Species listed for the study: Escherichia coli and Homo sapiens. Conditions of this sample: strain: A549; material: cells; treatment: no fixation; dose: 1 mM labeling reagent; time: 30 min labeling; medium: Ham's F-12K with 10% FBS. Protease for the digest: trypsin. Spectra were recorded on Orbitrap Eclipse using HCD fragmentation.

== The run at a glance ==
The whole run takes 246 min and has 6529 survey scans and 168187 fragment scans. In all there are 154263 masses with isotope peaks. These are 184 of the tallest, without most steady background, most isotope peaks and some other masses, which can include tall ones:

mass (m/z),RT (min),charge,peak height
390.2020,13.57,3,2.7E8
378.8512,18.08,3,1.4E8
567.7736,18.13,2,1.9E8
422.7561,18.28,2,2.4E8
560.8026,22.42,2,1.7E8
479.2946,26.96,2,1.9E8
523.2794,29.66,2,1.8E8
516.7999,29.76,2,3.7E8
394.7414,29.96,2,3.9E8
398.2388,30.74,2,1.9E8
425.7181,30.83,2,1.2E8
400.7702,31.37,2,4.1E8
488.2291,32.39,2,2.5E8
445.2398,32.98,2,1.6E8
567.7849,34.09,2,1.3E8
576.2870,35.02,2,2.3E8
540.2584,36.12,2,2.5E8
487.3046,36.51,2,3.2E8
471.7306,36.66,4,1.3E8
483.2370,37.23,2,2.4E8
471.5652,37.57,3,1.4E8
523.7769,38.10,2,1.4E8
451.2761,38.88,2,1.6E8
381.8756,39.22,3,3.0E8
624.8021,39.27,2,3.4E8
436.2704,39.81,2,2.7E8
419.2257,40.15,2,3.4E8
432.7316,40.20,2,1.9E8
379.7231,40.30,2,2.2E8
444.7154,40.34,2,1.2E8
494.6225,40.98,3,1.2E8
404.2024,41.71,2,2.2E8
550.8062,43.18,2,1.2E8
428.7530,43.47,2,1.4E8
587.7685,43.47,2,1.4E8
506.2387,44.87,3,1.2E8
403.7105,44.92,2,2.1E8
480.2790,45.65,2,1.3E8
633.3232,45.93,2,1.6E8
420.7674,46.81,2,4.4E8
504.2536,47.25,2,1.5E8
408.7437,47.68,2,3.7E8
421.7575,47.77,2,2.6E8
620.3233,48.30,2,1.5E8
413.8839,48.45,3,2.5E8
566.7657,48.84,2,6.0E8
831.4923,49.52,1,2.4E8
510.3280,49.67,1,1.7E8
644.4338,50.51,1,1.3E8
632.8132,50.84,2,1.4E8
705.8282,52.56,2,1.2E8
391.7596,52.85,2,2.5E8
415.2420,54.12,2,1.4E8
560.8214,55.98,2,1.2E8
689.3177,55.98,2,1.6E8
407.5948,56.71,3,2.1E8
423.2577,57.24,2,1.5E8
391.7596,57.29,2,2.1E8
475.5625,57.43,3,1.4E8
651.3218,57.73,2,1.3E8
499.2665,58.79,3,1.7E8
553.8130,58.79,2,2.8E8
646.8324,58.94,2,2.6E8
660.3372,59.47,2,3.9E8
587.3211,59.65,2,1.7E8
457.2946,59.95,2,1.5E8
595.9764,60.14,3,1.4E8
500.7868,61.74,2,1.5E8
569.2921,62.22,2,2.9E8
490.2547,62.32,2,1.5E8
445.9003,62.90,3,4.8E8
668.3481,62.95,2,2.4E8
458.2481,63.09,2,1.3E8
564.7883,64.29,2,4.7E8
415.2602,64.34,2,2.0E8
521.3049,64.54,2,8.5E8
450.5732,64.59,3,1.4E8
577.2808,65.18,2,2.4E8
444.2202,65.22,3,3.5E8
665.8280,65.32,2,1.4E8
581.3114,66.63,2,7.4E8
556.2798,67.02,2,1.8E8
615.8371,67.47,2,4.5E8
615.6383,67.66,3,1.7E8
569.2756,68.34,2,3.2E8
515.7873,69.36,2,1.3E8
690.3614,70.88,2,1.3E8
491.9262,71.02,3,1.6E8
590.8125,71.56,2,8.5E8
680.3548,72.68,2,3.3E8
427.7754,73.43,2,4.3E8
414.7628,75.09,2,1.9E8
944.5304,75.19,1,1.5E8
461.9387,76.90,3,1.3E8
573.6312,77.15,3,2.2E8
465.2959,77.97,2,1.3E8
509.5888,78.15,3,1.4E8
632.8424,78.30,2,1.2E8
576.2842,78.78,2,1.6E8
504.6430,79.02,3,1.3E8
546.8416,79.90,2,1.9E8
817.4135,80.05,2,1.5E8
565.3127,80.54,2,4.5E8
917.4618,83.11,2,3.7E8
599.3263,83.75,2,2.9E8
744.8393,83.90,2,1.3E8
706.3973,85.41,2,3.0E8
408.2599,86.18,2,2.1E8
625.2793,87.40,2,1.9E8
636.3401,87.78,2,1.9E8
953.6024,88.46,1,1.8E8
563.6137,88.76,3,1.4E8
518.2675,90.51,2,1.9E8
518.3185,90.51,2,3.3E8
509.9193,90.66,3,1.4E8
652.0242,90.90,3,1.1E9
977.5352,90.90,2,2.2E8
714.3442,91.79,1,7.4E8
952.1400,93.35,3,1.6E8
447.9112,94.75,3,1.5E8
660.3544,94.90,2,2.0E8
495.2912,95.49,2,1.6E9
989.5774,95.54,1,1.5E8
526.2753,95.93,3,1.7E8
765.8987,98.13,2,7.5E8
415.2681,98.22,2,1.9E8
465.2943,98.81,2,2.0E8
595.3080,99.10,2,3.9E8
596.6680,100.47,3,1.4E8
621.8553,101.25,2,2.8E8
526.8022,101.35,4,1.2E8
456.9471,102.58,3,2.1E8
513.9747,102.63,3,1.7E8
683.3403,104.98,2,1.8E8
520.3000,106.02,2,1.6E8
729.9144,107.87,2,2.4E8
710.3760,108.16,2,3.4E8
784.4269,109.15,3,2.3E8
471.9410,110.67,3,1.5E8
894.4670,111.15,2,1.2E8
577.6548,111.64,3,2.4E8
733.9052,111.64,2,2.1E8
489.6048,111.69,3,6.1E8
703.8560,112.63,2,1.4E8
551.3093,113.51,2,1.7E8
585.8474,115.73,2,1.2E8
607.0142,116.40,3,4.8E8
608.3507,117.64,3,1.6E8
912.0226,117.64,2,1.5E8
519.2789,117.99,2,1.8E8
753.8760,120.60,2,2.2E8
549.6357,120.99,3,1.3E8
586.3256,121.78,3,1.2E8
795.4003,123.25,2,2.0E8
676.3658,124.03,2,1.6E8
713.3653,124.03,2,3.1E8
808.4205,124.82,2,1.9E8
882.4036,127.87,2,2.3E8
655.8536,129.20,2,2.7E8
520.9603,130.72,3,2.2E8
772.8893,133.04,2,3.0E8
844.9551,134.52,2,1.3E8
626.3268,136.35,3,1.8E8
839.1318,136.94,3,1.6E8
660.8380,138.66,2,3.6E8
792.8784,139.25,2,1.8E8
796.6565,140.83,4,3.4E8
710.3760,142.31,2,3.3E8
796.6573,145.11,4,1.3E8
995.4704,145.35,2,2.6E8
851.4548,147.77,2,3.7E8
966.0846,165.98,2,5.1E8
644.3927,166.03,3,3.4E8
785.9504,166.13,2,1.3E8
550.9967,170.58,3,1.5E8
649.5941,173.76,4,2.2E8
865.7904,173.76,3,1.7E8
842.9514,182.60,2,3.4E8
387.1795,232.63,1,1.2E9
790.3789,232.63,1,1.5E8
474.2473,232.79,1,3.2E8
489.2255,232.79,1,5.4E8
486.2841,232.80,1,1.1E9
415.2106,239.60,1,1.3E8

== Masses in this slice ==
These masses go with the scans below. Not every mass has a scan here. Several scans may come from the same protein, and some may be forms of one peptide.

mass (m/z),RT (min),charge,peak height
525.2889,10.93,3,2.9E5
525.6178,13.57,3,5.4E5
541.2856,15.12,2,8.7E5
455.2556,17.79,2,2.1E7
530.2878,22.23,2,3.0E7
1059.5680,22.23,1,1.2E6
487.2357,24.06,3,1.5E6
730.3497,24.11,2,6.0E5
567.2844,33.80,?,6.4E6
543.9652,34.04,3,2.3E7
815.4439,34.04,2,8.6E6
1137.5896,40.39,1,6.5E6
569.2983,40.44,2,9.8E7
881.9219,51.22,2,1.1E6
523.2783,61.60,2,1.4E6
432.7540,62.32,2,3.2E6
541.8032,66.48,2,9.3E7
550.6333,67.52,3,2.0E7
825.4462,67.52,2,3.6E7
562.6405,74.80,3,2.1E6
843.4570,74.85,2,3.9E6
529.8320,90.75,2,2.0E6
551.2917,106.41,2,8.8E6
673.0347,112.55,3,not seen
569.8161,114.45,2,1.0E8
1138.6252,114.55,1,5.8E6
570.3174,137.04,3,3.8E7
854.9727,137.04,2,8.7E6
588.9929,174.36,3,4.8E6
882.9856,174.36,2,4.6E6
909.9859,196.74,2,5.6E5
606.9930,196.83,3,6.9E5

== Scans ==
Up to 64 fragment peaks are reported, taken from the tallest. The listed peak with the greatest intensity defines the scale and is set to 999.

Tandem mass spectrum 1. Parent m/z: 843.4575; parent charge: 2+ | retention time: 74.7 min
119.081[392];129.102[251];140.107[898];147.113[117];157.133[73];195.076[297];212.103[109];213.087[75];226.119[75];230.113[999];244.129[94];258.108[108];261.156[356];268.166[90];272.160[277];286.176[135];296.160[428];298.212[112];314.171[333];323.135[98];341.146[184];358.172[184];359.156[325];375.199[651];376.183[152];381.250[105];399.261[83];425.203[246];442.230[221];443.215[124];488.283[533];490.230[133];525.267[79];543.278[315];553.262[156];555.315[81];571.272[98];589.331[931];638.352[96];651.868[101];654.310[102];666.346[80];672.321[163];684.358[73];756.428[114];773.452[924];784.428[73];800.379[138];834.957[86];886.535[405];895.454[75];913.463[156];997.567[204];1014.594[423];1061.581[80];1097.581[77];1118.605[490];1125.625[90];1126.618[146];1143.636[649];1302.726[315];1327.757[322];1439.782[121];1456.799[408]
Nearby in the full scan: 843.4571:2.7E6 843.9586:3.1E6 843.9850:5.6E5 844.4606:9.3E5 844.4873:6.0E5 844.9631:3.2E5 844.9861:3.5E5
Possible sequences:
1. TQEK[Propionyl]EQIK[Propionyl]TLNNK | 90%
Source protein: Keratin, type II cytoskeletal 8 (KRT8, P05787) (or a close relative)
Assignments:
  129.102 y(1)-H2O
  147.113 y(1)
  212.103 b(2)-H2O
  213.087 b(2)-NH3
  230.113 b(2)
  244.129 y(2)-NH3
  258.108 int QE
  261.156 y(2)
  268.166 int K[Propionyl]T-H2O
  286.176 int K[Propionyl]T
  296.160 int EK[Propionyl]-H2O
  298.212 int IK[Propionyl]
  314.171 int EK[Propionyl]
  341.146 b(3)-H2O
  358.172 y(3)-NH3
  359.156 b(3)
  375.199 y(3)
  381.250 int IK[Propionyl]T-H2O
  399.261 int IK[Propionyl]T
  425.203 int EK[Propionyl]E-H2O
  442.230 int QEK[Propionyl]
  443.215 int EK[Propionyl]E
  488.283 y(4)
  525.267 b(4)-H2O
  543.278 b(4)
  555.315 int K[Propionyl]EQI
  571.272 int QEK[Propionyl]E
  589.331 y(5)
  654.310 b(5)-H2O
  672.321 b(5)
  756.428 y(6)-NH3
  773.452 y(6)
  800.379 b(6)
  886.535 y(7)
  895.454 b(7)-H2O
  913.463 b(7)
  997.567 y(8)-NH3
  1014.594 y(8)
  1097.581 b(8)
  1125.625 y(9)-H2O
  1126.618 y(9)-NH3
  1143.636 y(9)
  1327.757 y(10)
  1439.782 y(11)-NH3
  1456.799 y(11)

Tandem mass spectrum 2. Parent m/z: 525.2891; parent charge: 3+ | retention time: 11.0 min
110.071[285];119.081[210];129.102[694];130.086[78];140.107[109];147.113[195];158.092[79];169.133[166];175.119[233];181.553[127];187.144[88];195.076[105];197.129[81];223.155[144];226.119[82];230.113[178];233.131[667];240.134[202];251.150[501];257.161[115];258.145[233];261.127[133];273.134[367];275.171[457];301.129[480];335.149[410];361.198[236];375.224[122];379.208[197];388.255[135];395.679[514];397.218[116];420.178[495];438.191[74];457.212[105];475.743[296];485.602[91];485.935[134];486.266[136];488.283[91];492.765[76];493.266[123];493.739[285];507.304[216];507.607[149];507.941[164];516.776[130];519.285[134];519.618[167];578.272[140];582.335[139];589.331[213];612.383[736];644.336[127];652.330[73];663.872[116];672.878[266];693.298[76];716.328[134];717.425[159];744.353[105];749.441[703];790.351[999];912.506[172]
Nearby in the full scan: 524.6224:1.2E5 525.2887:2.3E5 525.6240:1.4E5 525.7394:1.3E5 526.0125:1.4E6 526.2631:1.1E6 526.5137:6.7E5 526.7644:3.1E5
Compared with scan 1, this peptide measures about 112.05 Da lighter. The peaks in common include scan 1's b(2), y(1), y(4) and y(5).
Possible sequences:
1. TQEKEQIKTLNNK | 90%
Source protein: Keratin, type II cytoskeletal 8 (KRT8, P05787) (or a close relative)
Assignments:
  129.102 y(1)-H2O
  130.086 y(1)-NH3
  147.113 y(1)
  230.113 b(2)
  488.283 y(4)
  493.266 b(8)^2+
  519.285 precursor-H2O^3+
  519.618 precursor-NH3^3+
  589.331 y(5)
  663.872 y(11)-H2O^2+
  672.878 y(11)^2+
  717.425 y(6)
  744.353 b(6)

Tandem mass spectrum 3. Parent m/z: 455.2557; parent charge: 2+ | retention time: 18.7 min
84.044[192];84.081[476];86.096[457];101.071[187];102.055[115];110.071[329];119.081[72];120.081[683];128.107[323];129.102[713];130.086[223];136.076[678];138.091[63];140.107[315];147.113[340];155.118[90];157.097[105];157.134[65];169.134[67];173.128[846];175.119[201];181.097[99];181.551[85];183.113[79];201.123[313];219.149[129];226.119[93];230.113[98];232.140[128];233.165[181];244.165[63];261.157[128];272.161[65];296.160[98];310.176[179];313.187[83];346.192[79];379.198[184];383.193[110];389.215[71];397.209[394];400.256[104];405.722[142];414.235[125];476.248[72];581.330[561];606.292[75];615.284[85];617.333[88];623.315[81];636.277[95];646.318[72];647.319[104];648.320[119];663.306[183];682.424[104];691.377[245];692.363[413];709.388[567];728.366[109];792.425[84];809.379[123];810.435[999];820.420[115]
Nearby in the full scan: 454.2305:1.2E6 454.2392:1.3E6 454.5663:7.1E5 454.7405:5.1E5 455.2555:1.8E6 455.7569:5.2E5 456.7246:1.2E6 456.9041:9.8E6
Possible sequences:
1. VTQK[Propionyl]SYK | 90%
Source protein: Keratin, type II cytoskeletal 8 (KRT8, P05787) (or a close relative)
Assignments:
  84.044 imm(Q-NH3)
  84.081 imm(K-NH3)
  101.071 imm(Q)
  129.102 y(1)-H2O
  130.086 y(1)-NH3
  136.076 imm(Y)
  147.113 y(1)
  173.128 a(2)
  183.113 b(2)-H2O
  201.123 b(2)
  230.113 int TQ
  244.165 int K[Propionyl]S-CO
  272.161 int K[Propionyl]S
  310.176 y(2)
  313.187 int QK[Propionyl]
  346.192 y(5)-H2O^2+
  379.198 y(3)-H2O
  397.209 y(3)
  405.722 y(6)^2+
  414.235 int TQK[Propionyl]
  581.330 y(4)
  691.377 y(5)-H2O
  692.363 y(5)-NH3
  709.388 y(5)
  792.425 y(6)-H2O
  810.435 y(6)

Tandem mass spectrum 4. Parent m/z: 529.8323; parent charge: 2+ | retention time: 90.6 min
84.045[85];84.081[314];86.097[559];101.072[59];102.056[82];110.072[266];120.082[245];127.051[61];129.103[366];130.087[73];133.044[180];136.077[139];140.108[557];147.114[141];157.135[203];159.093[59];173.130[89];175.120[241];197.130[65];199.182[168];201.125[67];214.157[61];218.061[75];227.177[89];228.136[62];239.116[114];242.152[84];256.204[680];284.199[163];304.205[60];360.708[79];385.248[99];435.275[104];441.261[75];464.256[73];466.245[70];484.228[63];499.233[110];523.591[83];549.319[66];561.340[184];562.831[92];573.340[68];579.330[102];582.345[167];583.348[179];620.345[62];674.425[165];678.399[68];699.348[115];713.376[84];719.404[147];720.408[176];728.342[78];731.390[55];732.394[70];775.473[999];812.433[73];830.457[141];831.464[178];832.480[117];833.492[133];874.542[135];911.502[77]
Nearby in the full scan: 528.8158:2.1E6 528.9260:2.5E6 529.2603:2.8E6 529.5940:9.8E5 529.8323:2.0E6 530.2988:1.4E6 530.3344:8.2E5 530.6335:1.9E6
Possible sequences:
1. IAVTLNKTAK | 90%
Source protein: T cell receptor alpha variable 13-1 (TRAV13-1, A0A0B4J241)
Assignments:
  84.081 imm(K-NH3)
  86.097 imm(L/I)
  129.103 y(1)-H2O
  130.087 y(1)-NH3
  147.114 y(1)
  157.135 a(2)
  201.125 y(2)-NH3
  256.204 a(3)
  284.199 b(3)
  385.248 b(4)
  561.340 y(5)
  674.425 y(6)
  775.473 y(7)
  874.542 y(8)

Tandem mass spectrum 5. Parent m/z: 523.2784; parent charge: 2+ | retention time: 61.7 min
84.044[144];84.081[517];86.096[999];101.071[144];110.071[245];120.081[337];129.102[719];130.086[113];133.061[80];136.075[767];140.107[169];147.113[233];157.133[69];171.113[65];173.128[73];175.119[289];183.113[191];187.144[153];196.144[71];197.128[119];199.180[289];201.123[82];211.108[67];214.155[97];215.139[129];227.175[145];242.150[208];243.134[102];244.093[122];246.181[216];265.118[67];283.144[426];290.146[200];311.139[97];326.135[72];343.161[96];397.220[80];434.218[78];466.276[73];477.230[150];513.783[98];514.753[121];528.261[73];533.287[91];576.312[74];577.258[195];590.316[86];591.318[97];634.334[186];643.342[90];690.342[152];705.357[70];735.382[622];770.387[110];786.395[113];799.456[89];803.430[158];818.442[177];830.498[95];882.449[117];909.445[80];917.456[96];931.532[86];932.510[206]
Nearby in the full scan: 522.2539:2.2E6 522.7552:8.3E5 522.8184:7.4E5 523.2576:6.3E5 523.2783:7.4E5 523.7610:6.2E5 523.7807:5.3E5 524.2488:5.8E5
Possible sequences:
1. KFLEMHQL | 99%
Source protein: Phosphoserine aminotransferase (PSAT1, Q9Y617)
Assignments:
  84.044 imm(E-H2O)
  84.081 imm(K-NH3)
  86.096 imm(L/I)
  101.071 imm(Q)
  110.071 imm(H)
  120.081 imm(F)
  242.150 y(2)-H2O
  243.134 y(2)-NH3
  397.220 y(3)
  528.261 y(4)
  770.387 y(6)
  786.395 b(6)
  917.456 y(7)

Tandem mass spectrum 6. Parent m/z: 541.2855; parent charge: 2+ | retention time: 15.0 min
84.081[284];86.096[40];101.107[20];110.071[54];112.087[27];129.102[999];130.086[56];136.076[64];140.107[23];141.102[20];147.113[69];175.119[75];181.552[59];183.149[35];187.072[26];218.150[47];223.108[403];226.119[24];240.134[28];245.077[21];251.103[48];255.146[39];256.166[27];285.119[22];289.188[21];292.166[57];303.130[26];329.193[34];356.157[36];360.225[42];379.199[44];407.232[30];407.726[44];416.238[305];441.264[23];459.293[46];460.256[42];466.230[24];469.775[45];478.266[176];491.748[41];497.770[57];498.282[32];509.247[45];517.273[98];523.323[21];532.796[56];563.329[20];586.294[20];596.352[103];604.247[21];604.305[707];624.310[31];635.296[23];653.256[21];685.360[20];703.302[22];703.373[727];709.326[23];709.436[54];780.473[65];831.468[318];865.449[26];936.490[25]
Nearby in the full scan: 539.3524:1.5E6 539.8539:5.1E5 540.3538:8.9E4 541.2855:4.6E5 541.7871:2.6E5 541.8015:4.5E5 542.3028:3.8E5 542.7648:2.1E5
Possible sequences:
1. SYKVSTSGPR | 99%
Source protein: Keratin, type II cytoskeletal 8 (KRT8, P05787) (or a close relative)
Assignments:
  84.081 imm(K-NH3)
  101.107 imm(K)
  112.087 imm(R-NH3)
  136.076 imm(Y)
  175.119 y(1)
  223.108 a(2)
  251.103 b(2)
  255.146 y(2)-NH3
  292.166 int YK
  329.193 y(3)
  379.199 b(3)
  407.232 y(8)-H2O^2+
  407.726 y(8)-NH3^2+
  416.238 y(8)^2+
  460.256 b(4)-H2O
  478.266 b(4)
  497.770 y(9)^2+
  517.273 y(5)
  586.294 y(6)-H2O
  604.305 y(6)
  685.360 y(7)-H2O
  703.373 y(7)
  831.468 y(8)
Apparently also in the isolation window: SGGTALHVAAAK (2+), giving y(1) 147.113, y(2) 218.150, y(3) 289.188, b(4) 303.130, y(4) 360.225, y(5) 459.293, y(6) 596.352, b(7) 624.310, y(7) 709.436, y(8) 780.473, b(10) 865.449, b(11) 936.490

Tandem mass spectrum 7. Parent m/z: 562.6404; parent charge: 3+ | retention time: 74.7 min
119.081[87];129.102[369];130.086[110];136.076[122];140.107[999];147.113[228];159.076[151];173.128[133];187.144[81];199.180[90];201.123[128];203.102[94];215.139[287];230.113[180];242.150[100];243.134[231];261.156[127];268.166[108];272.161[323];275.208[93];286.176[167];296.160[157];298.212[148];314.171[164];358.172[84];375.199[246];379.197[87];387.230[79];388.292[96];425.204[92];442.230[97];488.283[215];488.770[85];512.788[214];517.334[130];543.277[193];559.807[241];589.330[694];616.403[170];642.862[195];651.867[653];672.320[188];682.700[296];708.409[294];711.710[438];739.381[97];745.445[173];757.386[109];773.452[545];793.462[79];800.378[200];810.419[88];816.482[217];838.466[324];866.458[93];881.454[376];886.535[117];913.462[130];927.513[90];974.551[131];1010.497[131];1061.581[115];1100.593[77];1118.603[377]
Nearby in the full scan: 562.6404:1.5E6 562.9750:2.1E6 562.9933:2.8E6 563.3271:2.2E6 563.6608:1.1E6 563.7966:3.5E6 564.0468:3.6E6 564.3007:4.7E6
Same neutral mass as scan 1, in a different charge state and at about the same time. Shared peaks include that scan's b(7), y(1), y(2), y(3), y(4), y(5), y(6) and y(7).
Possible sequences:
1. TQEK[Propionyl]EQIK[Propionyl]TLNNK | 85%
Source protein: Keratin, type II cytoskeletal 8 (KRT8, P05787) (or a close relative)
Assignments:
  129.102 y(1)-H2O
  130.086 y(1)-NH3
  147.113 y(1)
  230.113 b(2)
  261.156 y(2)
  358.172 y(3)-NH3
  375.199 y(3)
  387.230 y(6)^2+
  442.230 int QEK[Propionyl]
  488.283 y(4)
  543.277 b(4)
  589.330 y(5)
  672.320 b(5)
  773.452 y(6)
  800.378 b(6)
  886.535 y(7)
  913.462 b(7)

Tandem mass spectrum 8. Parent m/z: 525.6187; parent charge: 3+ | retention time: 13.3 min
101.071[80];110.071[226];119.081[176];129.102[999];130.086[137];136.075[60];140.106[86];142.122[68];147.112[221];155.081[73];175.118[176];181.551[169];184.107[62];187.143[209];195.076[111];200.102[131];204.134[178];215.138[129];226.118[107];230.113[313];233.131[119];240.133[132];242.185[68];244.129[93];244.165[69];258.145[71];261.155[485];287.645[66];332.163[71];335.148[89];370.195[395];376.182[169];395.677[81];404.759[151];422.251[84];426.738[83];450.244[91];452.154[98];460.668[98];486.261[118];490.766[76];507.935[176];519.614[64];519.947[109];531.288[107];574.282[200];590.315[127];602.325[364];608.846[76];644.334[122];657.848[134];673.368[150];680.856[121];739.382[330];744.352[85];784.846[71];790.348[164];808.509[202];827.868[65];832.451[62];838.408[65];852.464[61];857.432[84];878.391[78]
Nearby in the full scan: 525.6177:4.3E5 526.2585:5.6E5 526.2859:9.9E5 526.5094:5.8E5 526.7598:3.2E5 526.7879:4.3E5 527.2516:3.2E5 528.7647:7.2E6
Relative to scan 2, the neutral mass is about 0.99 Da heavier. Shared peaks include that scan's b(2), b(6) and y(1). Shifted by that mass, divided by the ion's charge: that scan's y(5) to 590.315, y(11)^2+ to 673.368.
Possible sequences:
1. TQEKEQIKTLN[Deamidated]NK | 98%
Source protein: Keratin, type II cytoskeletal 8 (KRT8, P05787) (or a close relative)
Assignments:
  101.071 imm(Q)
  129.102 y(1)-H2O
  130.086 y(1)-NH3
  147.112 y(1)
  230.113 b(2)
  244.129 b(4)^2+
  261.155 y(2)
  376.182 y(3)
  519.614 precursor-H2O^3+
  519.947 precursor-H2O^3+ isotope
  590.315 y(5)
  608.846 y(10)^2+
  657.848 b(11)^2+
  673.368 y(11)^2+
  744.352 b(6)
  857.432 b(7)

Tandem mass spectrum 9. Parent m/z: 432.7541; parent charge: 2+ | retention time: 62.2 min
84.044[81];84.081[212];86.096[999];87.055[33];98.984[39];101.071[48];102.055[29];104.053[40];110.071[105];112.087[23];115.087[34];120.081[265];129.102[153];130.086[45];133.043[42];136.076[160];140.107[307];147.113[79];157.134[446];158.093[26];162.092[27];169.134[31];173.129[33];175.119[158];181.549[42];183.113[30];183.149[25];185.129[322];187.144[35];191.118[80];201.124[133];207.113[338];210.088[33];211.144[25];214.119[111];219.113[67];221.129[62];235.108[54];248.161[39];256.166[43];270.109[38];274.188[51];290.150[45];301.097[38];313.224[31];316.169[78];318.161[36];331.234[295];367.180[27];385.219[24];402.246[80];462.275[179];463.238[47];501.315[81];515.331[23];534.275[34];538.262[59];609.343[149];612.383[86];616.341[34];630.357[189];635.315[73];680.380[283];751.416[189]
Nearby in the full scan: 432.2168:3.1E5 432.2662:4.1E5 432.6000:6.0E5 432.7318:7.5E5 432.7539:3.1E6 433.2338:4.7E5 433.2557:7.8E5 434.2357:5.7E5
Possible sequences:
1. LAAFMK[Propionyl]K | 90%
Source protein: Phosphoserine aminotransferase (PSAT1, Q9Y617)
Assignments:
  84.081 imm(K-NH3)
  86.096 imm(L/I)
  104.053 imm(M)
  120.081 imm(F)
  129.102 y(1)-H2O
  130.086 y(1)-NH3
  147.113 y(1)
  157.134 a(2)
  185.129 b(2)
  191.118 int AF-CO
  219.113 int AF
  256.166 b(3)
  290.150 int AAF
  313.224 y(2)-H2O
  316.169 int MK[Propionyl]
  331.234 y(2)
  385.219 b(4)-H2O
  462.275 y(3)
  463.238 int FMK[Propionyl]
  534.275 b(5)
  609.343 y(4)
  680.380 y(5)
  751.416 y(6)

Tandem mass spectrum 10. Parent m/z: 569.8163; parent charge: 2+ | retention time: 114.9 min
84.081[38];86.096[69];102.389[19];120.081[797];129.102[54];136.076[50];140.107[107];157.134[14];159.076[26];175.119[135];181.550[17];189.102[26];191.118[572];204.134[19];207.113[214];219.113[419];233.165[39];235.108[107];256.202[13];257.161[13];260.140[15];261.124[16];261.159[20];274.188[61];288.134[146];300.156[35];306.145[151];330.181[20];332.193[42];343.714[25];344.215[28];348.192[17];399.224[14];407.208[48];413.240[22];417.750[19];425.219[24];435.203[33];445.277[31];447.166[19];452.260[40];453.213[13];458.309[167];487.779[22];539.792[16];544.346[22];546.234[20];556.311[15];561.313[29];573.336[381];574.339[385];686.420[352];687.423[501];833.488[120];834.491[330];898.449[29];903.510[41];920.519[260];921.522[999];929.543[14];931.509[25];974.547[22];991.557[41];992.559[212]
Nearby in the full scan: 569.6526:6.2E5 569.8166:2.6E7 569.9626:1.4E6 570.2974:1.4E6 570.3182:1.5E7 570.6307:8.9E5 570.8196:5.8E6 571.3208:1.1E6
Possible sequences:
1. FASFIDK[Propionyl]VR | 90%
Source protein: Keratin, type II cytoskeletal 8 (KRT8, P05787) (or a close relative)
Assignments:
  86.096 imm(L/I)
  120.081 imm(F)
  159.076 int AS
  175.119 y(1)
  191.118 a(2)
  207.113 int SF-CO
  219.113 b(2)
  233.165 int FI-CO
  235.108 int SF
  257.161 y(2)-NH3
  261.159 int FI
  274.188 y(2)
  288.134 b(3)-H2O
  300.156 int DK[Propionyl]
  306.145 b(3)
  330.181 int SFI-H2O
  343.714 y(5)^2+
  348.192 int SFI
  399.224 int DK[Propionyl]V
  413.240 int IDK[Propionyl]
  425.219 a(4)
  435.203 b(4)-H2O
  453.213 b(4)
  458.309 y(3)
  556.311 y(4)-NH3
  573.336 y(4)
  686.420 y(5)
  833.488 y(6)
  920.519 y(7)
  991.557 y(8)

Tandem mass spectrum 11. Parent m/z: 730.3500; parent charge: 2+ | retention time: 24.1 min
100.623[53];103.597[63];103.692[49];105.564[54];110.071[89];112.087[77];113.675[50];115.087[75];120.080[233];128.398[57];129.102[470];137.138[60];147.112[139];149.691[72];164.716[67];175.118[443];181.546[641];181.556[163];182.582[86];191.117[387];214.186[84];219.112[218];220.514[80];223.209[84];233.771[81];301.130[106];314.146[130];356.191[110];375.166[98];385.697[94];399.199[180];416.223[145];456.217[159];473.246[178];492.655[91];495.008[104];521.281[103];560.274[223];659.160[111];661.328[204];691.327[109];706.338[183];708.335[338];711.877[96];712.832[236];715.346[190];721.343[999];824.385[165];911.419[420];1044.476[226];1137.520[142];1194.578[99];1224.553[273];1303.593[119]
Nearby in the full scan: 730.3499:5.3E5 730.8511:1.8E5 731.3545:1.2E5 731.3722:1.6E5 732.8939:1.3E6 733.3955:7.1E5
Possible sequences:
1. AFSSRSYTSGPGSR | 99%
Source protein: Keratin, type II cytoskeletal 8 (KRT8, P05787) (or a close relative)
Assignments:
  112.087 imm(R-NH3)
  120.080 imm(F)
  175.118 y(1)
  191.117 a(2)
  219.112 b(2)
  375.166 b(4)-H2O
  399.199 y(4)-NH3
  416.223 y(4)
  456.217 y(9)^2+
  473.246 y(5)
  560.274 y(6)
  661.328 y(7)
  721.343 precursor-H2O^2+
  824.385 y(8)
  911.419 y(9)
  1044.476 b(10)
  1137.520 y(11)-NH3
  1224.553 y(12)-NH3

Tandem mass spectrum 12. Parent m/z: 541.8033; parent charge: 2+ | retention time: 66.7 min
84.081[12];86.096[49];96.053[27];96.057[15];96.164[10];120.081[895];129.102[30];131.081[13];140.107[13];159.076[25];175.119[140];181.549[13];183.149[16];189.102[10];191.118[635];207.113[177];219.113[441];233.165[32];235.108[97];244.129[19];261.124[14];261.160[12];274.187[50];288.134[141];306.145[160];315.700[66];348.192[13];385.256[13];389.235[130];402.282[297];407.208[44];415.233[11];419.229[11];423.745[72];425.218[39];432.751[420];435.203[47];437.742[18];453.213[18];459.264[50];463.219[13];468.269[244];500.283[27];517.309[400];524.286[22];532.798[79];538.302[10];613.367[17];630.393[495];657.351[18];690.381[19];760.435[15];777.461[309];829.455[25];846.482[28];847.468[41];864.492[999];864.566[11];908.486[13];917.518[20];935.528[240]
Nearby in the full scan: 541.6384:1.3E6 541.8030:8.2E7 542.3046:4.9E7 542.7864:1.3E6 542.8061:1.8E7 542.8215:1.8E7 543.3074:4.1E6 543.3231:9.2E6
Compared with scan 10, the neutral mass is about 56.03 Da lighter. The peaks in common include that scan's b(2), b(3), b(4), y(1) and y(2). Moved by the same mass, divided by the ion's charge: scan 10's y(3) to 402.282, y(4) to 517.309, y(5) to 630.393, y(5)^2+ to 315.700, y(6) to 777.461.
Possible sequences:
1. FASFIDKVR | 99%
Source protein: Keratin, type II cytoskeletal 8 (KRT8, P05787) (or a close relative)
Assignments:
  84.081 imm(K-NH3)
  86.096 imm(L/I)
  120.081 imm(F)
  131.081 int AS-CO
  159.076 int AS
  175.119 y(1)
  191.118 a(2)
  207.113 int SF-CO
  219.113 b(2)
  233.165 int FI-CO
  235.108 int SF
  244.129 int DK
  261.160 int FI
  274.187 y(2)
  288.134 b(3)-H2O
  306.145 b(3)
  315.700 y(5)^2+
  348.192 int SFI
  385.256 y(3)-NH3
  389.235 y(6)^2+
  402.282 y(3)
  419.229 int ASFI
  423.745 y(7)-H2O^2+
  425.218 a(4)
  432.751 y(7)^2+
  435.203 b(4)-H2O
  453.213 b(4)
  459.264 y(8)-H2O^2+
  463.219 int SFID
  468.269 y(8)^2+
  500.283 y(4)-NH3
  517.309 y(4)
  532.798 precursor-H2O^2+
  613.367 y(5)-NH3
  630.393 y(5)
  760.435 y(6)-NH3
  777.461 y(6)
  846.482 y(7)-H2O
  847.468 y(7)-NH3
  864.492 y(7)
  908.486 b(8)
  917.518 y(8)-H2O
  935.528 y(8)

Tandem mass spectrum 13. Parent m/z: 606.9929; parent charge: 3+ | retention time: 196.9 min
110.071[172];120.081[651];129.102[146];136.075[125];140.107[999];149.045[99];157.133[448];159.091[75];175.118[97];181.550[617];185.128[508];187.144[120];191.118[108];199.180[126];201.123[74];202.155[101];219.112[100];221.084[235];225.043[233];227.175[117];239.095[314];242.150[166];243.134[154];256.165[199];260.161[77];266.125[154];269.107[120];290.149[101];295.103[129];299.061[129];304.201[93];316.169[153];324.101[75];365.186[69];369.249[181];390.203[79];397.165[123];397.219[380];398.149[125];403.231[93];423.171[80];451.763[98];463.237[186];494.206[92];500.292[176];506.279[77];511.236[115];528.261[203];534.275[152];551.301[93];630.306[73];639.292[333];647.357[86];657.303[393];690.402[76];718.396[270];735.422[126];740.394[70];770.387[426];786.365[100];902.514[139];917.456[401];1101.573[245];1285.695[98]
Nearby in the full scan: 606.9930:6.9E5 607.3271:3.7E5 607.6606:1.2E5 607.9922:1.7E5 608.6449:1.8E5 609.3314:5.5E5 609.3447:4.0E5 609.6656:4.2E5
Relative to scan 9, the neutral mass is about 954.46 Da heavier. Recurring here: that scan's b(2), b(3) and b(5). Shifted by that mass: that scan's y(1) to 1101.573 (y(8) here), y(2) to 1285.695 (y(9) here).
Possible sequences:
1. LAAFMK[Propionyl]K[Propionyl]FLEMHQL | 90%
Source protein: Phosphoserine aminotransferase (PSAT1, Q9Y617)
Assignments:
  110.071 imm(H)
  120.081 imm(F)
  157.133 a(2)
  185.128 b(2)
  191.118 int AF-CO
  219.112 int AF
  242.150 y(2)-H2O
  243.134 y(2)-NH3
  256.165 b(3)
  260.161 y(2)
  266.125 int HQ
  269.107 int MH
  290.149 int AAF
  316.169 int MK[Propionyl]
  369.249 int K[Propionyl]K[Propionyl]
  390.203 int FLE
  397.165 int MHQ
  397.219 y(3)
  398.149 int EMH
  403.231 b(4)
  451.763 b(7)^2+
  463.237 int FMK[Propionyl]
  500.292 int MK[Propionyl]K[Propionyl]
  506.279 a(5)
  511.236 y(4)-NH3
  528.261 y(4)
  534.275 b(5)
  639.292 y(5)-H2O
  647.357 int FMK[Propionyl]K[Propionyl]
  657.303 y(5)
  690.402 a(6)
  718.396 b(6)
  770.387 y(6)
  902.514 b(7)
  917.456 y(7)
  1101.573 y(8)
  1285.695 y(9)

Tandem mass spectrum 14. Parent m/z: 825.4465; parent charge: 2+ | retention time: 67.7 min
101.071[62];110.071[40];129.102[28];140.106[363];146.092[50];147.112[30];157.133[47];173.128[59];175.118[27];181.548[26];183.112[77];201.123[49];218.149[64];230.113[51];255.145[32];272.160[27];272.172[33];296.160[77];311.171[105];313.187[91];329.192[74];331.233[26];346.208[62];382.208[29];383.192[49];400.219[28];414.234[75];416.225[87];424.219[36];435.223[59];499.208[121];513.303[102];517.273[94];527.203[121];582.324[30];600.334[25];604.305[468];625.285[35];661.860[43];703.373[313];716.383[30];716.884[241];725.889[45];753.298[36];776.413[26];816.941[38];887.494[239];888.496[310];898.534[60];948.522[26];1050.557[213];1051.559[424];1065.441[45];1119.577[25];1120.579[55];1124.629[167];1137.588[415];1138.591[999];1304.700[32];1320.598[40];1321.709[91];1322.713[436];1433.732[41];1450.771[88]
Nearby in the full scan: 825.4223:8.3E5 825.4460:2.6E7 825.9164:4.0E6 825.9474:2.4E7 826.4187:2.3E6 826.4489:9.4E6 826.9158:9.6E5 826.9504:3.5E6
Relative to scan 3, the neutral mass is about 740.38 Da heavier. The peaks in common include scan 3's b(2). Shifted by that mass: that scan's y(1) to 887.494 (y(8) here), y(2) to 1050.557 (y(9) here), y(3) to 1137.588 (y(10) here).
Possible sequences:
1. VTQK[Propionyl]SYK[Propionyl]VSTSGPR | 90%
Source protein: Keratin, type II cytoskeletal 8 (KRT8, P05787) (or a close relative)
Assignments:
  101.071 imm(Q)
  173.128 a(2)
  175.118 y(1)
  183.112 b(2)-H2O
  201.123 b(2)
  230.113 int TQ
  255.145 y(2)-NH3
  272.160 int K[Propionyl]S
  272.172 y(2)
  311.171 b(3)-H2O
  313.187 int QK[Propionyl]
  329.192 y(3)
  382.208 int QK[Propionyl]S-H2O
  400.219 int QK[Propionyl]S
  414.234 int TQK[Propionyl]
  416.225 y(4)
  435.223 int K[Propionyl]SY
  513.303 b(4)
  517.273 y(5)
  582.324 b(5)-H2O
  600.334 b(5)
  604.305 y(6)
  703.373 y(7)
  716.383 y(12)-H2O^2+
  887.494 y(8)
  1050.557 y(9)
  1119.577 y(10)-H2O
  1137.588 y(10)
  1321.709 b(11)

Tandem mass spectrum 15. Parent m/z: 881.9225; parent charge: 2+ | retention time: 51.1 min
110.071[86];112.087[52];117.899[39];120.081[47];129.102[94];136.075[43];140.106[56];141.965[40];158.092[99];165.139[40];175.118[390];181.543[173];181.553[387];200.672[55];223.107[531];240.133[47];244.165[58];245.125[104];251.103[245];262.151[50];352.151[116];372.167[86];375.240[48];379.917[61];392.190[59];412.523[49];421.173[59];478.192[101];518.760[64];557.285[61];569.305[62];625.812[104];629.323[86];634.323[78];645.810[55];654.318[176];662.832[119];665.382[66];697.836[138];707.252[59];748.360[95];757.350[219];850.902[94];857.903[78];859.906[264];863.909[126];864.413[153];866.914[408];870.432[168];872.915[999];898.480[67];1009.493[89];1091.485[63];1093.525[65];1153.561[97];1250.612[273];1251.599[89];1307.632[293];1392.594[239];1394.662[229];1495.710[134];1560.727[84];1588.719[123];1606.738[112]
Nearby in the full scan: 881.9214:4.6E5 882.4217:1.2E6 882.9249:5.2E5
Possible sequences:
1. SYTSGPGSRISSSSFSR | 99%
Source protein: Keratin, type II cytoskeletal 8 (KRT8, P05787) (or a close relative)
Assignments:
  112.087 imm(R-NH3)
  120.081 imm(F)
  136.075 imm(Y)
  158.092 y(1)-NH3
  175.118 y(1)
  223.107 a(2)
  245.125 y(2)-NH3
  251.103 b(2)
  262.151 y(2)
  352.151 b(3)
  392.190 y(3)-NH3
  421.173 b(4)-H2O
  478.192 b(5)-H2O
  557.285 y(10)^2+
  625.812 y(12)-NH3^2+
  634.323 y(12)^2+
  654.318 y(13)-NH3^2+
  662.832 y(13)^2+
  697.836 y(14)-NH3^2+
  748.360 y(15)-NH3^2+
  757.350 y(7)
  870.432 y(8)
  872.915 precursor-H2O^2+
  1093.525 b(11)
  1153.561 y(11)-NH3
  1250.612 y(12)-NH3
  1307.632 y(13)-NH3
  1394.662 y(14)-NH3
  1495.710 y(15)-NH3
  1560.727 a(16)
  1588.719 b(16)

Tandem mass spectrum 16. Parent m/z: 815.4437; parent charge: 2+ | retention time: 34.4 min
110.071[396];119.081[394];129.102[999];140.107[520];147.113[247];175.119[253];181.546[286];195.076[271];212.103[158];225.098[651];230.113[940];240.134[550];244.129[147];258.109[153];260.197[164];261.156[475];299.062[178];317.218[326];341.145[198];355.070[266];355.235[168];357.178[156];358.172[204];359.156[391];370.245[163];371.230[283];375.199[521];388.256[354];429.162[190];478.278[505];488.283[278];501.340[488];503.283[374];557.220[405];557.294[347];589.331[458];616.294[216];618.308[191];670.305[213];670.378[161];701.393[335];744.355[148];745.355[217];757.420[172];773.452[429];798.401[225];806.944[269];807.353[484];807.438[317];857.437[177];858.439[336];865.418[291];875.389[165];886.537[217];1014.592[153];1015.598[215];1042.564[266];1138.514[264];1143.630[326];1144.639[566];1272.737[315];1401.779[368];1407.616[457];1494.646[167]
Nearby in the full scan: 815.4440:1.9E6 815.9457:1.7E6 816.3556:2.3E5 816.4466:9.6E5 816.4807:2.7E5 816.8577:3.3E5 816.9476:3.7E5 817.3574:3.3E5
Compared with scan 7, the neutral mass is about 56.03 Da lighter. Recurring here: scan 7's b(2), y(1), y(2), y(3), y(4), y(5), y(6) and y(7). Moved by the same mass: scan 7's b(5) to 616.294, b(6) to 744.355, b(7) to 857.437.
Possible sequences:
1. TQEKEQIK[Propionyl]TLNNK | 90%
Source protein: Keratin, type II cytoskeletal 8 (KRT8, P05787) (or a close relative)
Assignments:
  129.102 y(1)-H2O
  147.113 y(1)
  212.103 b(2)-H2O
  230.113 b(2)
  244.129 y(2)-NH3
  261.156 y(2)
  341.145 b(3)-H2O
  358.172 y(3)-NH3
  359.156 b(3)
  375.199 y(3)
  488.283 y(4)
  589.331 y(5)
  616.294 b(5)
  744.355 b(6)
  773.452 y(6)
  857.437 b(7)
  886.537 y(7)
  1014.592 y(8)
  1143.630 y(9)

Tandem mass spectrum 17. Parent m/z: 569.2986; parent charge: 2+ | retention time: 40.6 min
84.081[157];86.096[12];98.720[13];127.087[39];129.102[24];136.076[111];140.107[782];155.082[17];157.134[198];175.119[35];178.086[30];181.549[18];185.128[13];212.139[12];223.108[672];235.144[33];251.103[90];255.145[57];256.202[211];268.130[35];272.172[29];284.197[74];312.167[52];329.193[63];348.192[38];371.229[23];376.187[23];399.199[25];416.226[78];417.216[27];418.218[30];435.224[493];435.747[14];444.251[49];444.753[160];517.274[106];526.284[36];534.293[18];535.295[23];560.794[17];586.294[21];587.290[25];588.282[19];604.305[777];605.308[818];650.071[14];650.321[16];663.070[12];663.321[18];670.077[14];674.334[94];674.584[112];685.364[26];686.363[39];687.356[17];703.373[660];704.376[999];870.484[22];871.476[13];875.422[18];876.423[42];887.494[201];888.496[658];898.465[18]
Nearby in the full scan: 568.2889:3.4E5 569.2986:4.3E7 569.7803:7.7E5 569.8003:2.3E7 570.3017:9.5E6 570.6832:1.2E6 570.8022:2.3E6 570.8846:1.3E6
Compared with scan 6, the neutral mass is about 56.03 Da heavier. Recurring here: scan 6's b(2), y(1), y(3), y(5), y(6) and y(7). Moved by the same mass, divided by the ion's charge: scan 6's b(3) to 435.224, b(4) to 534.293, y(8) to 887.494, y(8)^2+ to 444.251.
Possible sequences:
1. SYK[Propionyl]VSTSGPR | 90%
Source protein: Keratin, type II cytoskeletal 8 (KRT8, P05787) (or a close relative)
Assignments:
  127.087 int GP-CO
  136.076 imm(Y)
  155.082 int GP
  175.119 y(1)
  223.108 a(2)
  251.103 b(2)
  255.145 y(2)-NH3
  256.202 int K[Propionyl]V-CO
  272.172 y(2)
  284.197 int K[Propionyl]V
  312.167 y(3)-NH3
  329.193 y(3)
  348.192 int YK[Propionyl]
  371.229 int K[Propionyl]VS
  399.199 y(4)-NH3
  416.226 y(4)
  417.216 b(3)-H2O
  435.224 b(3)
  444.251 y(8)^2+
  517.274 y(5)
  534.293 b(4)
  586.294 y(6)-H2O
  604.305 y(6)
  685.364 y(7)-H2O
  703.373 y(7)
  887.494 y(8)

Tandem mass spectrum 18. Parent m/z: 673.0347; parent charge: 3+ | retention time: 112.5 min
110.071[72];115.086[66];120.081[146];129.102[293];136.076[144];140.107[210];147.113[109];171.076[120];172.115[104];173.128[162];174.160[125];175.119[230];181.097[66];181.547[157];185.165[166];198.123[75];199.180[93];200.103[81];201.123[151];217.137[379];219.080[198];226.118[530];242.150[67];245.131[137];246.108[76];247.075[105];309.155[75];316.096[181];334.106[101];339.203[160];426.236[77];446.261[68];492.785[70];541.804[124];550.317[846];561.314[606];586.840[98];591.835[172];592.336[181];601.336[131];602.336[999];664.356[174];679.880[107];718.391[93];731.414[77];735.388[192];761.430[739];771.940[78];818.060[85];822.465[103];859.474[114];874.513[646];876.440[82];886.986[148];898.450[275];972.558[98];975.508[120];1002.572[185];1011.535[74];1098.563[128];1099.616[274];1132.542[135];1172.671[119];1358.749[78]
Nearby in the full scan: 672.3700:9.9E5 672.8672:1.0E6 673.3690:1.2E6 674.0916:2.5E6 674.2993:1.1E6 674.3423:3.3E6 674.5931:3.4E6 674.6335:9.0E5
Possible sequences:
1. MLETK[Propionyl]WSLLQQQKTAR | 40%
Source protein: Keratin, type II cytoskeletal 8 (KRT8, P05787) (or a close relative), if the peptide is right
Assignments:
  175.119 y(1)
  217.137 a(2)
  245.131 b(2)
  586.840 y(10)^2+
  679.880 y(11)^2+
  731.414 y(6)
  771.940 y(12)^2+
  822.465 y(13)^2+
  859.474 y(7)
  886.986 y(14)^2+
  972.558 y(8)
  1172.671 y(10)
  1358.749 y(11)

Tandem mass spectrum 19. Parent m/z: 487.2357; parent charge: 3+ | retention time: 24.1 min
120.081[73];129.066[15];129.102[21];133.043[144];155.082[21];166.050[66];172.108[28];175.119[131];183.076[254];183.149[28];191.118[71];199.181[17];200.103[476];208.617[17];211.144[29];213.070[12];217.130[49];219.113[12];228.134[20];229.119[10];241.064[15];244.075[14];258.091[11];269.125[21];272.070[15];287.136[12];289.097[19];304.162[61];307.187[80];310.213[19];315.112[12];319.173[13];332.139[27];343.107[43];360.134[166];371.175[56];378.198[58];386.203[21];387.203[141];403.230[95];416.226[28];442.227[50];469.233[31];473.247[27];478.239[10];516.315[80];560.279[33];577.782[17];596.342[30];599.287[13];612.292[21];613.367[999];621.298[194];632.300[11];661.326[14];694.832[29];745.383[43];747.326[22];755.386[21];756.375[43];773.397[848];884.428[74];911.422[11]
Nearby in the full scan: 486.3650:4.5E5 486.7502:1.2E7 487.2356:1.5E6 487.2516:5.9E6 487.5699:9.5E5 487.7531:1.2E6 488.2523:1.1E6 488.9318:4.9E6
The same neutral mass as scan 11, in a different charge state and at about the same time. Recurring here: that scan's b(2), y(1), y(4), y(5), y(6), y(7) and y(9).
Possible sequences:
1. AFSSRSYTSGPGSR | 99%
Source protein: Keratin, type II cytoskeletal 8 (KRT8, P05787) (or a close relative)
Assignments:
  120.081 imm(F)
  175.119 y(1)
  191.118 a(2)
  200.103 y(4)-NH3^2+
  208.617 y(4)^2+
  219.113 b(2)
  319.173 y(3)
  416.226 y(4)
  473.247 y(5)
  478.239 int FSSR
  560.279 y(6)
  577.782 y(11)^2+
  612.292 y(12)-H2O^2+
  621.298 y(12)^2+
  661.326 y(7)
  694.832 y(13)^2+
  911.422 y(9)
Apparently also in the isolation window: AQC[Carbamidomethyl]PIVER (2+), giving y(2) 304.162, b(3) 360.134, y(3) 403.230, y(4) 516.315, y(5) 613.367, y(6) 773.397

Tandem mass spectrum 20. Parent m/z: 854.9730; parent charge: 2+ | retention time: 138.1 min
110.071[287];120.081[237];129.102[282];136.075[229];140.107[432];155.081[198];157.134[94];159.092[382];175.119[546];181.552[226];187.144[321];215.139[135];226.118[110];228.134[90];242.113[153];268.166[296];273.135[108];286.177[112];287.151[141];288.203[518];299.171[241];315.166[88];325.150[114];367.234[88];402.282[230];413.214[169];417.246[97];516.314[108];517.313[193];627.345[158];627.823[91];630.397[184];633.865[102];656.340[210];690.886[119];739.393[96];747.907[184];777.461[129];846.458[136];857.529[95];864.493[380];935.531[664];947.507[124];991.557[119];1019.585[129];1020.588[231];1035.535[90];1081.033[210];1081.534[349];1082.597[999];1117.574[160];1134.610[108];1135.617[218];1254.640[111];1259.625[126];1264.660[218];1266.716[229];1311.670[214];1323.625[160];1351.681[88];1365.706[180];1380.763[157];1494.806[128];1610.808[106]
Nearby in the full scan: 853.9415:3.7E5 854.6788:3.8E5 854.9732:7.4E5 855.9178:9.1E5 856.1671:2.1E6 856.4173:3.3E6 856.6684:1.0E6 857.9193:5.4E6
Compared with scan 12, this peptide measures about 626.34 Da heavier. The peaks in common include scan 12's y(1), y(3), y(4), y(5), y(6), y(7) and y(8).
Possible sequences:
1. TLNNK[Propionyl]FASFIDKVR | 90%
Source protein: Keratin, type II cytoskeletal 8 (KRT8, P05787) (or a close relative)
Assignments:
  120.081 imm(F)
  175.119 y(1)
  187.144 a(2)
  215.139 b(2)
  228.134 int LN
  299.171 int NK[Propionyl]
  402.282 y(3)
  413.214 int NNK[Propionyl]
  517.313 y(4)
  627.345 b(5)
  630.397 y(5)
  633.865 y(10)^2+
  690.886 y(11)^2+
  739.393 y(12)-NH3^2+
  747.907 y(12)^2+
  777.461 y(6)
  846.458 precursor-NH3^2+
  864.493 y(7)
  935.531 y(8)
  1082.597 y(9)
  1266.716 y(10)
  1380.763 y(11)
  1494.806 y(12)

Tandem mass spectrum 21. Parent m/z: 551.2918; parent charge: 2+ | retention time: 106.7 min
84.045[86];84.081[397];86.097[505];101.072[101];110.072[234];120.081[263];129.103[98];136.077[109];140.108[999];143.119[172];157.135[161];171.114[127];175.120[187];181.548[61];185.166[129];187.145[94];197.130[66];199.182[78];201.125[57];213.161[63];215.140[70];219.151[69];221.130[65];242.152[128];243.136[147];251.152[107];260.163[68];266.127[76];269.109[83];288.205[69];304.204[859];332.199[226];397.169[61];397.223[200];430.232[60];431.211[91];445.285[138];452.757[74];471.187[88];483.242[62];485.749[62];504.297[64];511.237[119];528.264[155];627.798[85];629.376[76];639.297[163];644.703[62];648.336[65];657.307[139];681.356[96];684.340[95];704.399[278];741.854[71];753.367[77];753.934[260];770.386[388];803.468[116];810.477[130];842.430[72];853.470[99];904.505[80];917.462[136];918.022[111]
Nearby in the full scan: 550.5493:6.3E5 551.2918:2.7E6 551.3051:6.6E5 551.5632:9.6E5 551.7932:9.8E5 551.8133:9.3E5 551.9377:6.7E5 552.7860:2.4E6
Against scan 5, the neutral mass is about 56.03 Da heavier. Shared peaks include that scan's y(3), y(4), y(6) and y(7). Shifted by that mass: scan 5's b(6) to 842.430.
Possible sequences:
1. K[Propionyl]FLEMHQL | 90%
Source protein: Phosphoserine aminotransferase (PSAT1, Q9Y617)
Assignments:
  84.045 imm(E-H2O)
  86.097 imm(L/I)
  101.072 imm(Q)
  110.072 imm(H)
  120.081 imm(F)
  157.135 a(1)
  242.152 y(2)-H2O
  243.136 y(2)-NH3
  260.163 y(2)
  266.127 int HQ
  269.109 int MH
  304.204 a(2)
  332.199 b(2)
  397.169 int MHQ
  397.223 y(3)
  445.285 b(3)
  485.749 b(7)^2+
  511.237 y(4)-NH3
  528.264 y(4)
  639.297 y(5)-H2O
  657.307 y(5)
  753.367 y(6)-NH3
  770.386 y(6)
  842.430 b(6)
  917.462 y(7)

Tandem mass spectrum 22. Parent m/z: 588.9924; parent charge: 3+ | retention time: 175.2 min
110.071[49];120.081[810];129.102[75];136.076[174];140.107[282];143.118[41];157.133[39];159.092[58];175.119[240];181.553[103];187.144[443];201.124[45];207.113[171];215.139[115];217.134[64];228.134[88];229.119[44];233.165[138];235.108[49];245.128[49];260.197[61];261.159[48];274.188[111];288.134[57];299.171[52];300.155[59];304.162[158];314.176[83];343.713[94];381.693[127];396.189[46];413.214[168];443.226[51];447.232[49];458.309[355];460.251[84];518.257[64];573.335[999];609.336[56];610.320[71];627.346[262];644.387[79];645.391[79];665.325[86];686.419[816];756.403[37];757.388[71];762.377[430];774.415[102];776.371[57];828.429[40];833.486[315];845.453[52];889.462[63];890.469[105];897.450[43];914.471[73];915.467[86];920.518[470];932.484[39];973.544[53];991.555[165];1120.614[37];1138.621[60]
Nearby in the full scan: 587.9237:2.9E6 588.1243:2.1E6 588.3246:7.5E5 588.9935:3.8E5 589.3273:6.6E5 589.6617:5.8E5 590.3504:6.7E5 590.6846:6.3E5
Relative to scan 20, the neutral mass is about 56.02 Da heavier. Shared peaks include scan 20's b(2), b(5) and y(1). Moved by the same mass: that scan's y(3) to 458.309, y(4) to 573.335, y(5) to 686.419, y(6) to 833.486, y(7) to 920.518.
Possible sequences:
1. TLNNK[Propionyl]FASFIDK[Propionyl]VR | 90%
Source protein: Keratin, type II cytoskeletal 8 (KRT8, P05787) (or a close relative)
Assignments:
  120.081 imm(F)
  175.119 y(1)
  187.144 a(2)
  201.124 int ID-CO
  207.113 int SF-CO
  215.139 b(2)
  228.134 int LN
  229.119 int ID
  233.165 int FI-CO
  235.108 int SF
  261.159 int FI
  274.188 y(2)
  299.171 int NK[Propionyl]
  300.155 int DK[Propionyl]
  314.176 b(5)^2+
  343.713 y(5)^2+
  413.214 int NNK[Propionyl]
  443.226 b(4)
  458.309 y(3)
  573.335 y(4)
  609.336 b(5)-H2O
  610.320 b(5)-NH3
  627.346 b(5)
  686.419 y(5)
  756.403 b(6)-H2O
  757.388 b(6)-NH3
  774.415 b(6)
  828.429 b(7)-NH3
  833.486 y(6)
  845.453 b(7)
  914.471 b(8)-H2O
  920.518 y(7)
  932.484 b(8)
  973.544 y(8)-H2O
  991.555 y(8)
  1120.614 y(9)-H2O
  1138.621 y(9)

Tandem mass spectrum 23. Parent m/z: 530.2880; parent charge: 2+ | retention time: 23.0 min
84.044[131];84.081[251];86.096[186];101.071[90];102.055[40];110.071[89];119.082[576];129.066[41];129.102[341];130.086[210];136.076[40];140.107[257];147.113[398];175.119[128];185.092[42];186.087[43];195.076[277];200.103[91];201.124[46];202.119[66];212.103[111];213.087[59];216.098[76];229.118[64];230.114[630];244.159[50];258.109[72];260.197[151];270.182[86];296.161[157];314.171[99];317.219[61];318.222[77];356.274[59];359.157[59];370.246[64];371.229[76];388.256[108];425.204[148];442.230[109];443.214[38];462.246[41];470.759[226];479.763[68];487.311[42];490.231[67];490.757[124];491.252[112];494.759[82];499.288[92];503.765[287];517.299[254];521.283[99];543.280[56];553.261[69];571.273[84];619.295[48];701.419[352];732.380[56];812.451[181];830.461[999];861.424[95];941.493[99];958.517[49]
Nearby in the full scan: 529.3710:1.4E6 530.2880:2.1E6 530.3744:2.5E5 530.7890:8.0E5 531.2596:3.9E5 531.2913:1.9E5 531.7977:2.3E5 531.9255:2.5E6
Relative to scan 16, this peptide measures about 570.31 Da lighter. Shared peaks include scan 16's b(2), b(3) and y(1).
Possible sequences:
1. TQEK[Propionyl]EQIK | 90%
Source protein: Keratin, type II cytoskeletal 8 (KRT8, P05787) (or a close relative)
Assignments:
  84.044 imm(E-H2O)
  84.081 imm(K-NH3)
  86.096 imm(L/I)
  101.071 imm(Q)
  102.055 imm(E)
  129.102 y(1)-H2O
  130.086 y(1)-NH3
  147.113 y(1)
  202.119 a(2)
  212.103 b(2)-H2O
  213.087 b(2)-NH3
  230.114 b(2)
  258.109 int QE
  260.197 y(2)
  296.161 int EK[Propionyl]-H2O
  314.171 int EK[Propionyl]
  359.157 b(3)
  370.246 y(3)-H2O
  371.229 y(3)-NH3
  388.256 y(3)
  425.204 int EK[Propionyl]E-H2O
  442.230 int QEK[Propionyl]
  443.214 int EK[Propionyl]E
  470.759 y(7)-H2O^2+
  479.763 y(7)^2+
  499.288 y(4)-H2O
  517.299 y(4)
  521.283 precursor-H2O^2+
  543.280 b(4)
  571.273 int QEK[Propionyl]E
  701.419 y(5)
  812.451 y(6)-H2O
  830.461 y(6)
  941.493 y(7)-NH3
  958.517 y(7)

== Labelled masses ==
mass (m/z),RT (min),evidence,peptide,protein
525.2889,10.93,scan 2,TQEKEQIKTLNNK,KRT8 (or a close relative)
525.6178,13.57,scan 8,TQEKEQIKTLN[Deamidated]NK,KRT8 (or a close relative)
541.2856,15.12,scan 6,SYKVSTSGPR,KRT8 (or a close relative)
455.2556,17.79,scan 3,VTQK[Propionyl]SYK,KRT8 (or a close relative)
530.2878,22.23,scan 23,TQEK[Propionyl]EQIK,KRT8 (or a close relative)
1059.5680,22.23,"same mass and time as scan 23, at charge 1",TQEK[Propionyl]EQIK,KRT8 (or a close relative)
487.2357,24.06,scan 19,AFSSRSYTSGPGSR,KRT8 (or a close relative)
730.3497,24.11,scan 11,AFSSRSYTSGPGSR,KRT8 (or a close relative)
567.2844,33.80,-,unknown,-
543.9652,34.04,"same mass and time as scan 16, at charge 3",TQEKEQIK[Propionyl]TLNNK,KRT8 (or a close relative)
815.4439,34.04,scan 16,TQEKEQIK[Propionyl]TLNNK,KRT8 (or a close relative)
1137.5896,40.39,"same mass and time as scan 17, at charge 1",SYK[Propionyl]VSTSGPR,KRT8 (or a close relative)
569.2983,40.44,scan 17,SYK[Propionyl]VSTSGPR,KRT8 (or a close relative)
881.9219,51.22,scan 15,SYTSGPGSRISSSSFSR,KRT8 (or a close relative)
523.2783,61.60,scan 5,KFLEMHQL,PSAT1
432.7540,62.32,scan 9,LAAFMK[Propionyl]K,PSAT1
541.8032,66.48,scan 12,FASFIDKVR,KRT8 (or a close relative)
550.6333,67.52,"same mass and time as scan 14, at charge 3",VTQK[Propionyl]SYK[Propionyl]VSTSGPR,KRT8 (or a close relative)
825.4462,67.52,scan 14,VTQK[Propionyl]SYK[Propionyl]VSTSGPR,KRT8 (or a close relative)
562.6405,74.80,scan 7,TQEK[Propionyl]EQIK[Propionyl]TLNNK,KRT8 (or a close relative)
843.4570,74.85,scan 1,TQEK[Propionyl]EQIK[Propionyl]TLNNK,KRT8 (or a close relative)
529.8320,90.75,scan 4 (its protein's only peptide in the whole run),IAVTLNKTAK,TRAV13-1 (rests on one peptide)
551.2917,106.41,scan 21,K[Propionyl]FLEMHQL,PSAT1
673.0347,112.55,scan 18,MLETK[Propionyl]WSLLQQQKTAR (only a guess),"KRT8 (or a close relative), if the peptide is right"
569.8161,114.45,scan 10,FASFIDK[Propionyl]VR,KRT8 (or a close relative)
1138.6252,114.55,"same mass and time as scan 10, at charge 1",FASFIDK[Propionyl]VR,KRT8 (or a close relative)
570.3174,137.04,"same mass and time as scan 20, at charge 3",TLNNK[Propionyl]FASFIDKVR,KRT8 (or a close relative)
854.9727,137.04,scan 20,TLNNK[Propionyl]FASFIDKVR,KRT8 (or a close relative)
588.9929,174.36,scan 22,TLNNK[Propionyl]FASFIDK[Propionyl]VR,KRT8 (or a close relative)
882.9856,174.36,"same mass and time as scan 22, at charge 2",TLNNK[Propionyl]FASFIDK[Propionyl]VR,KRT8 (or a close relative)
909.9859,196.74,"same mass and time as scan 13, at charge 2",LAAFMK[Propionyl]K[Propionyl]FLEMHQL,PSAT1
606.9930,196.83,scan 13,LAAFMK[Propionyl]K[Propionyl]FLEMHQL,PSAT1

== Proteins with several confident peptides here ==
- Scans 1, 2, 3, 6, 7, 8, 10, 11, 12, 14, 15, 16, 17, 19, 20, 22 and 23: 9 peptides of Keratin, type II cytoskeletal 8 (KRT8, P05787). These scans cover residues 5-40 and 89-110 of its 483 residues. 2 of the peptides could also come from a close relative. Scan 18 may belong here too.
- Scans 5, 9, 13 and 21: 3 peptides of Phosphoserine aminotransferase (PSAT1, Q9Y617). These scans cover residues 357-370 of its 370 residues.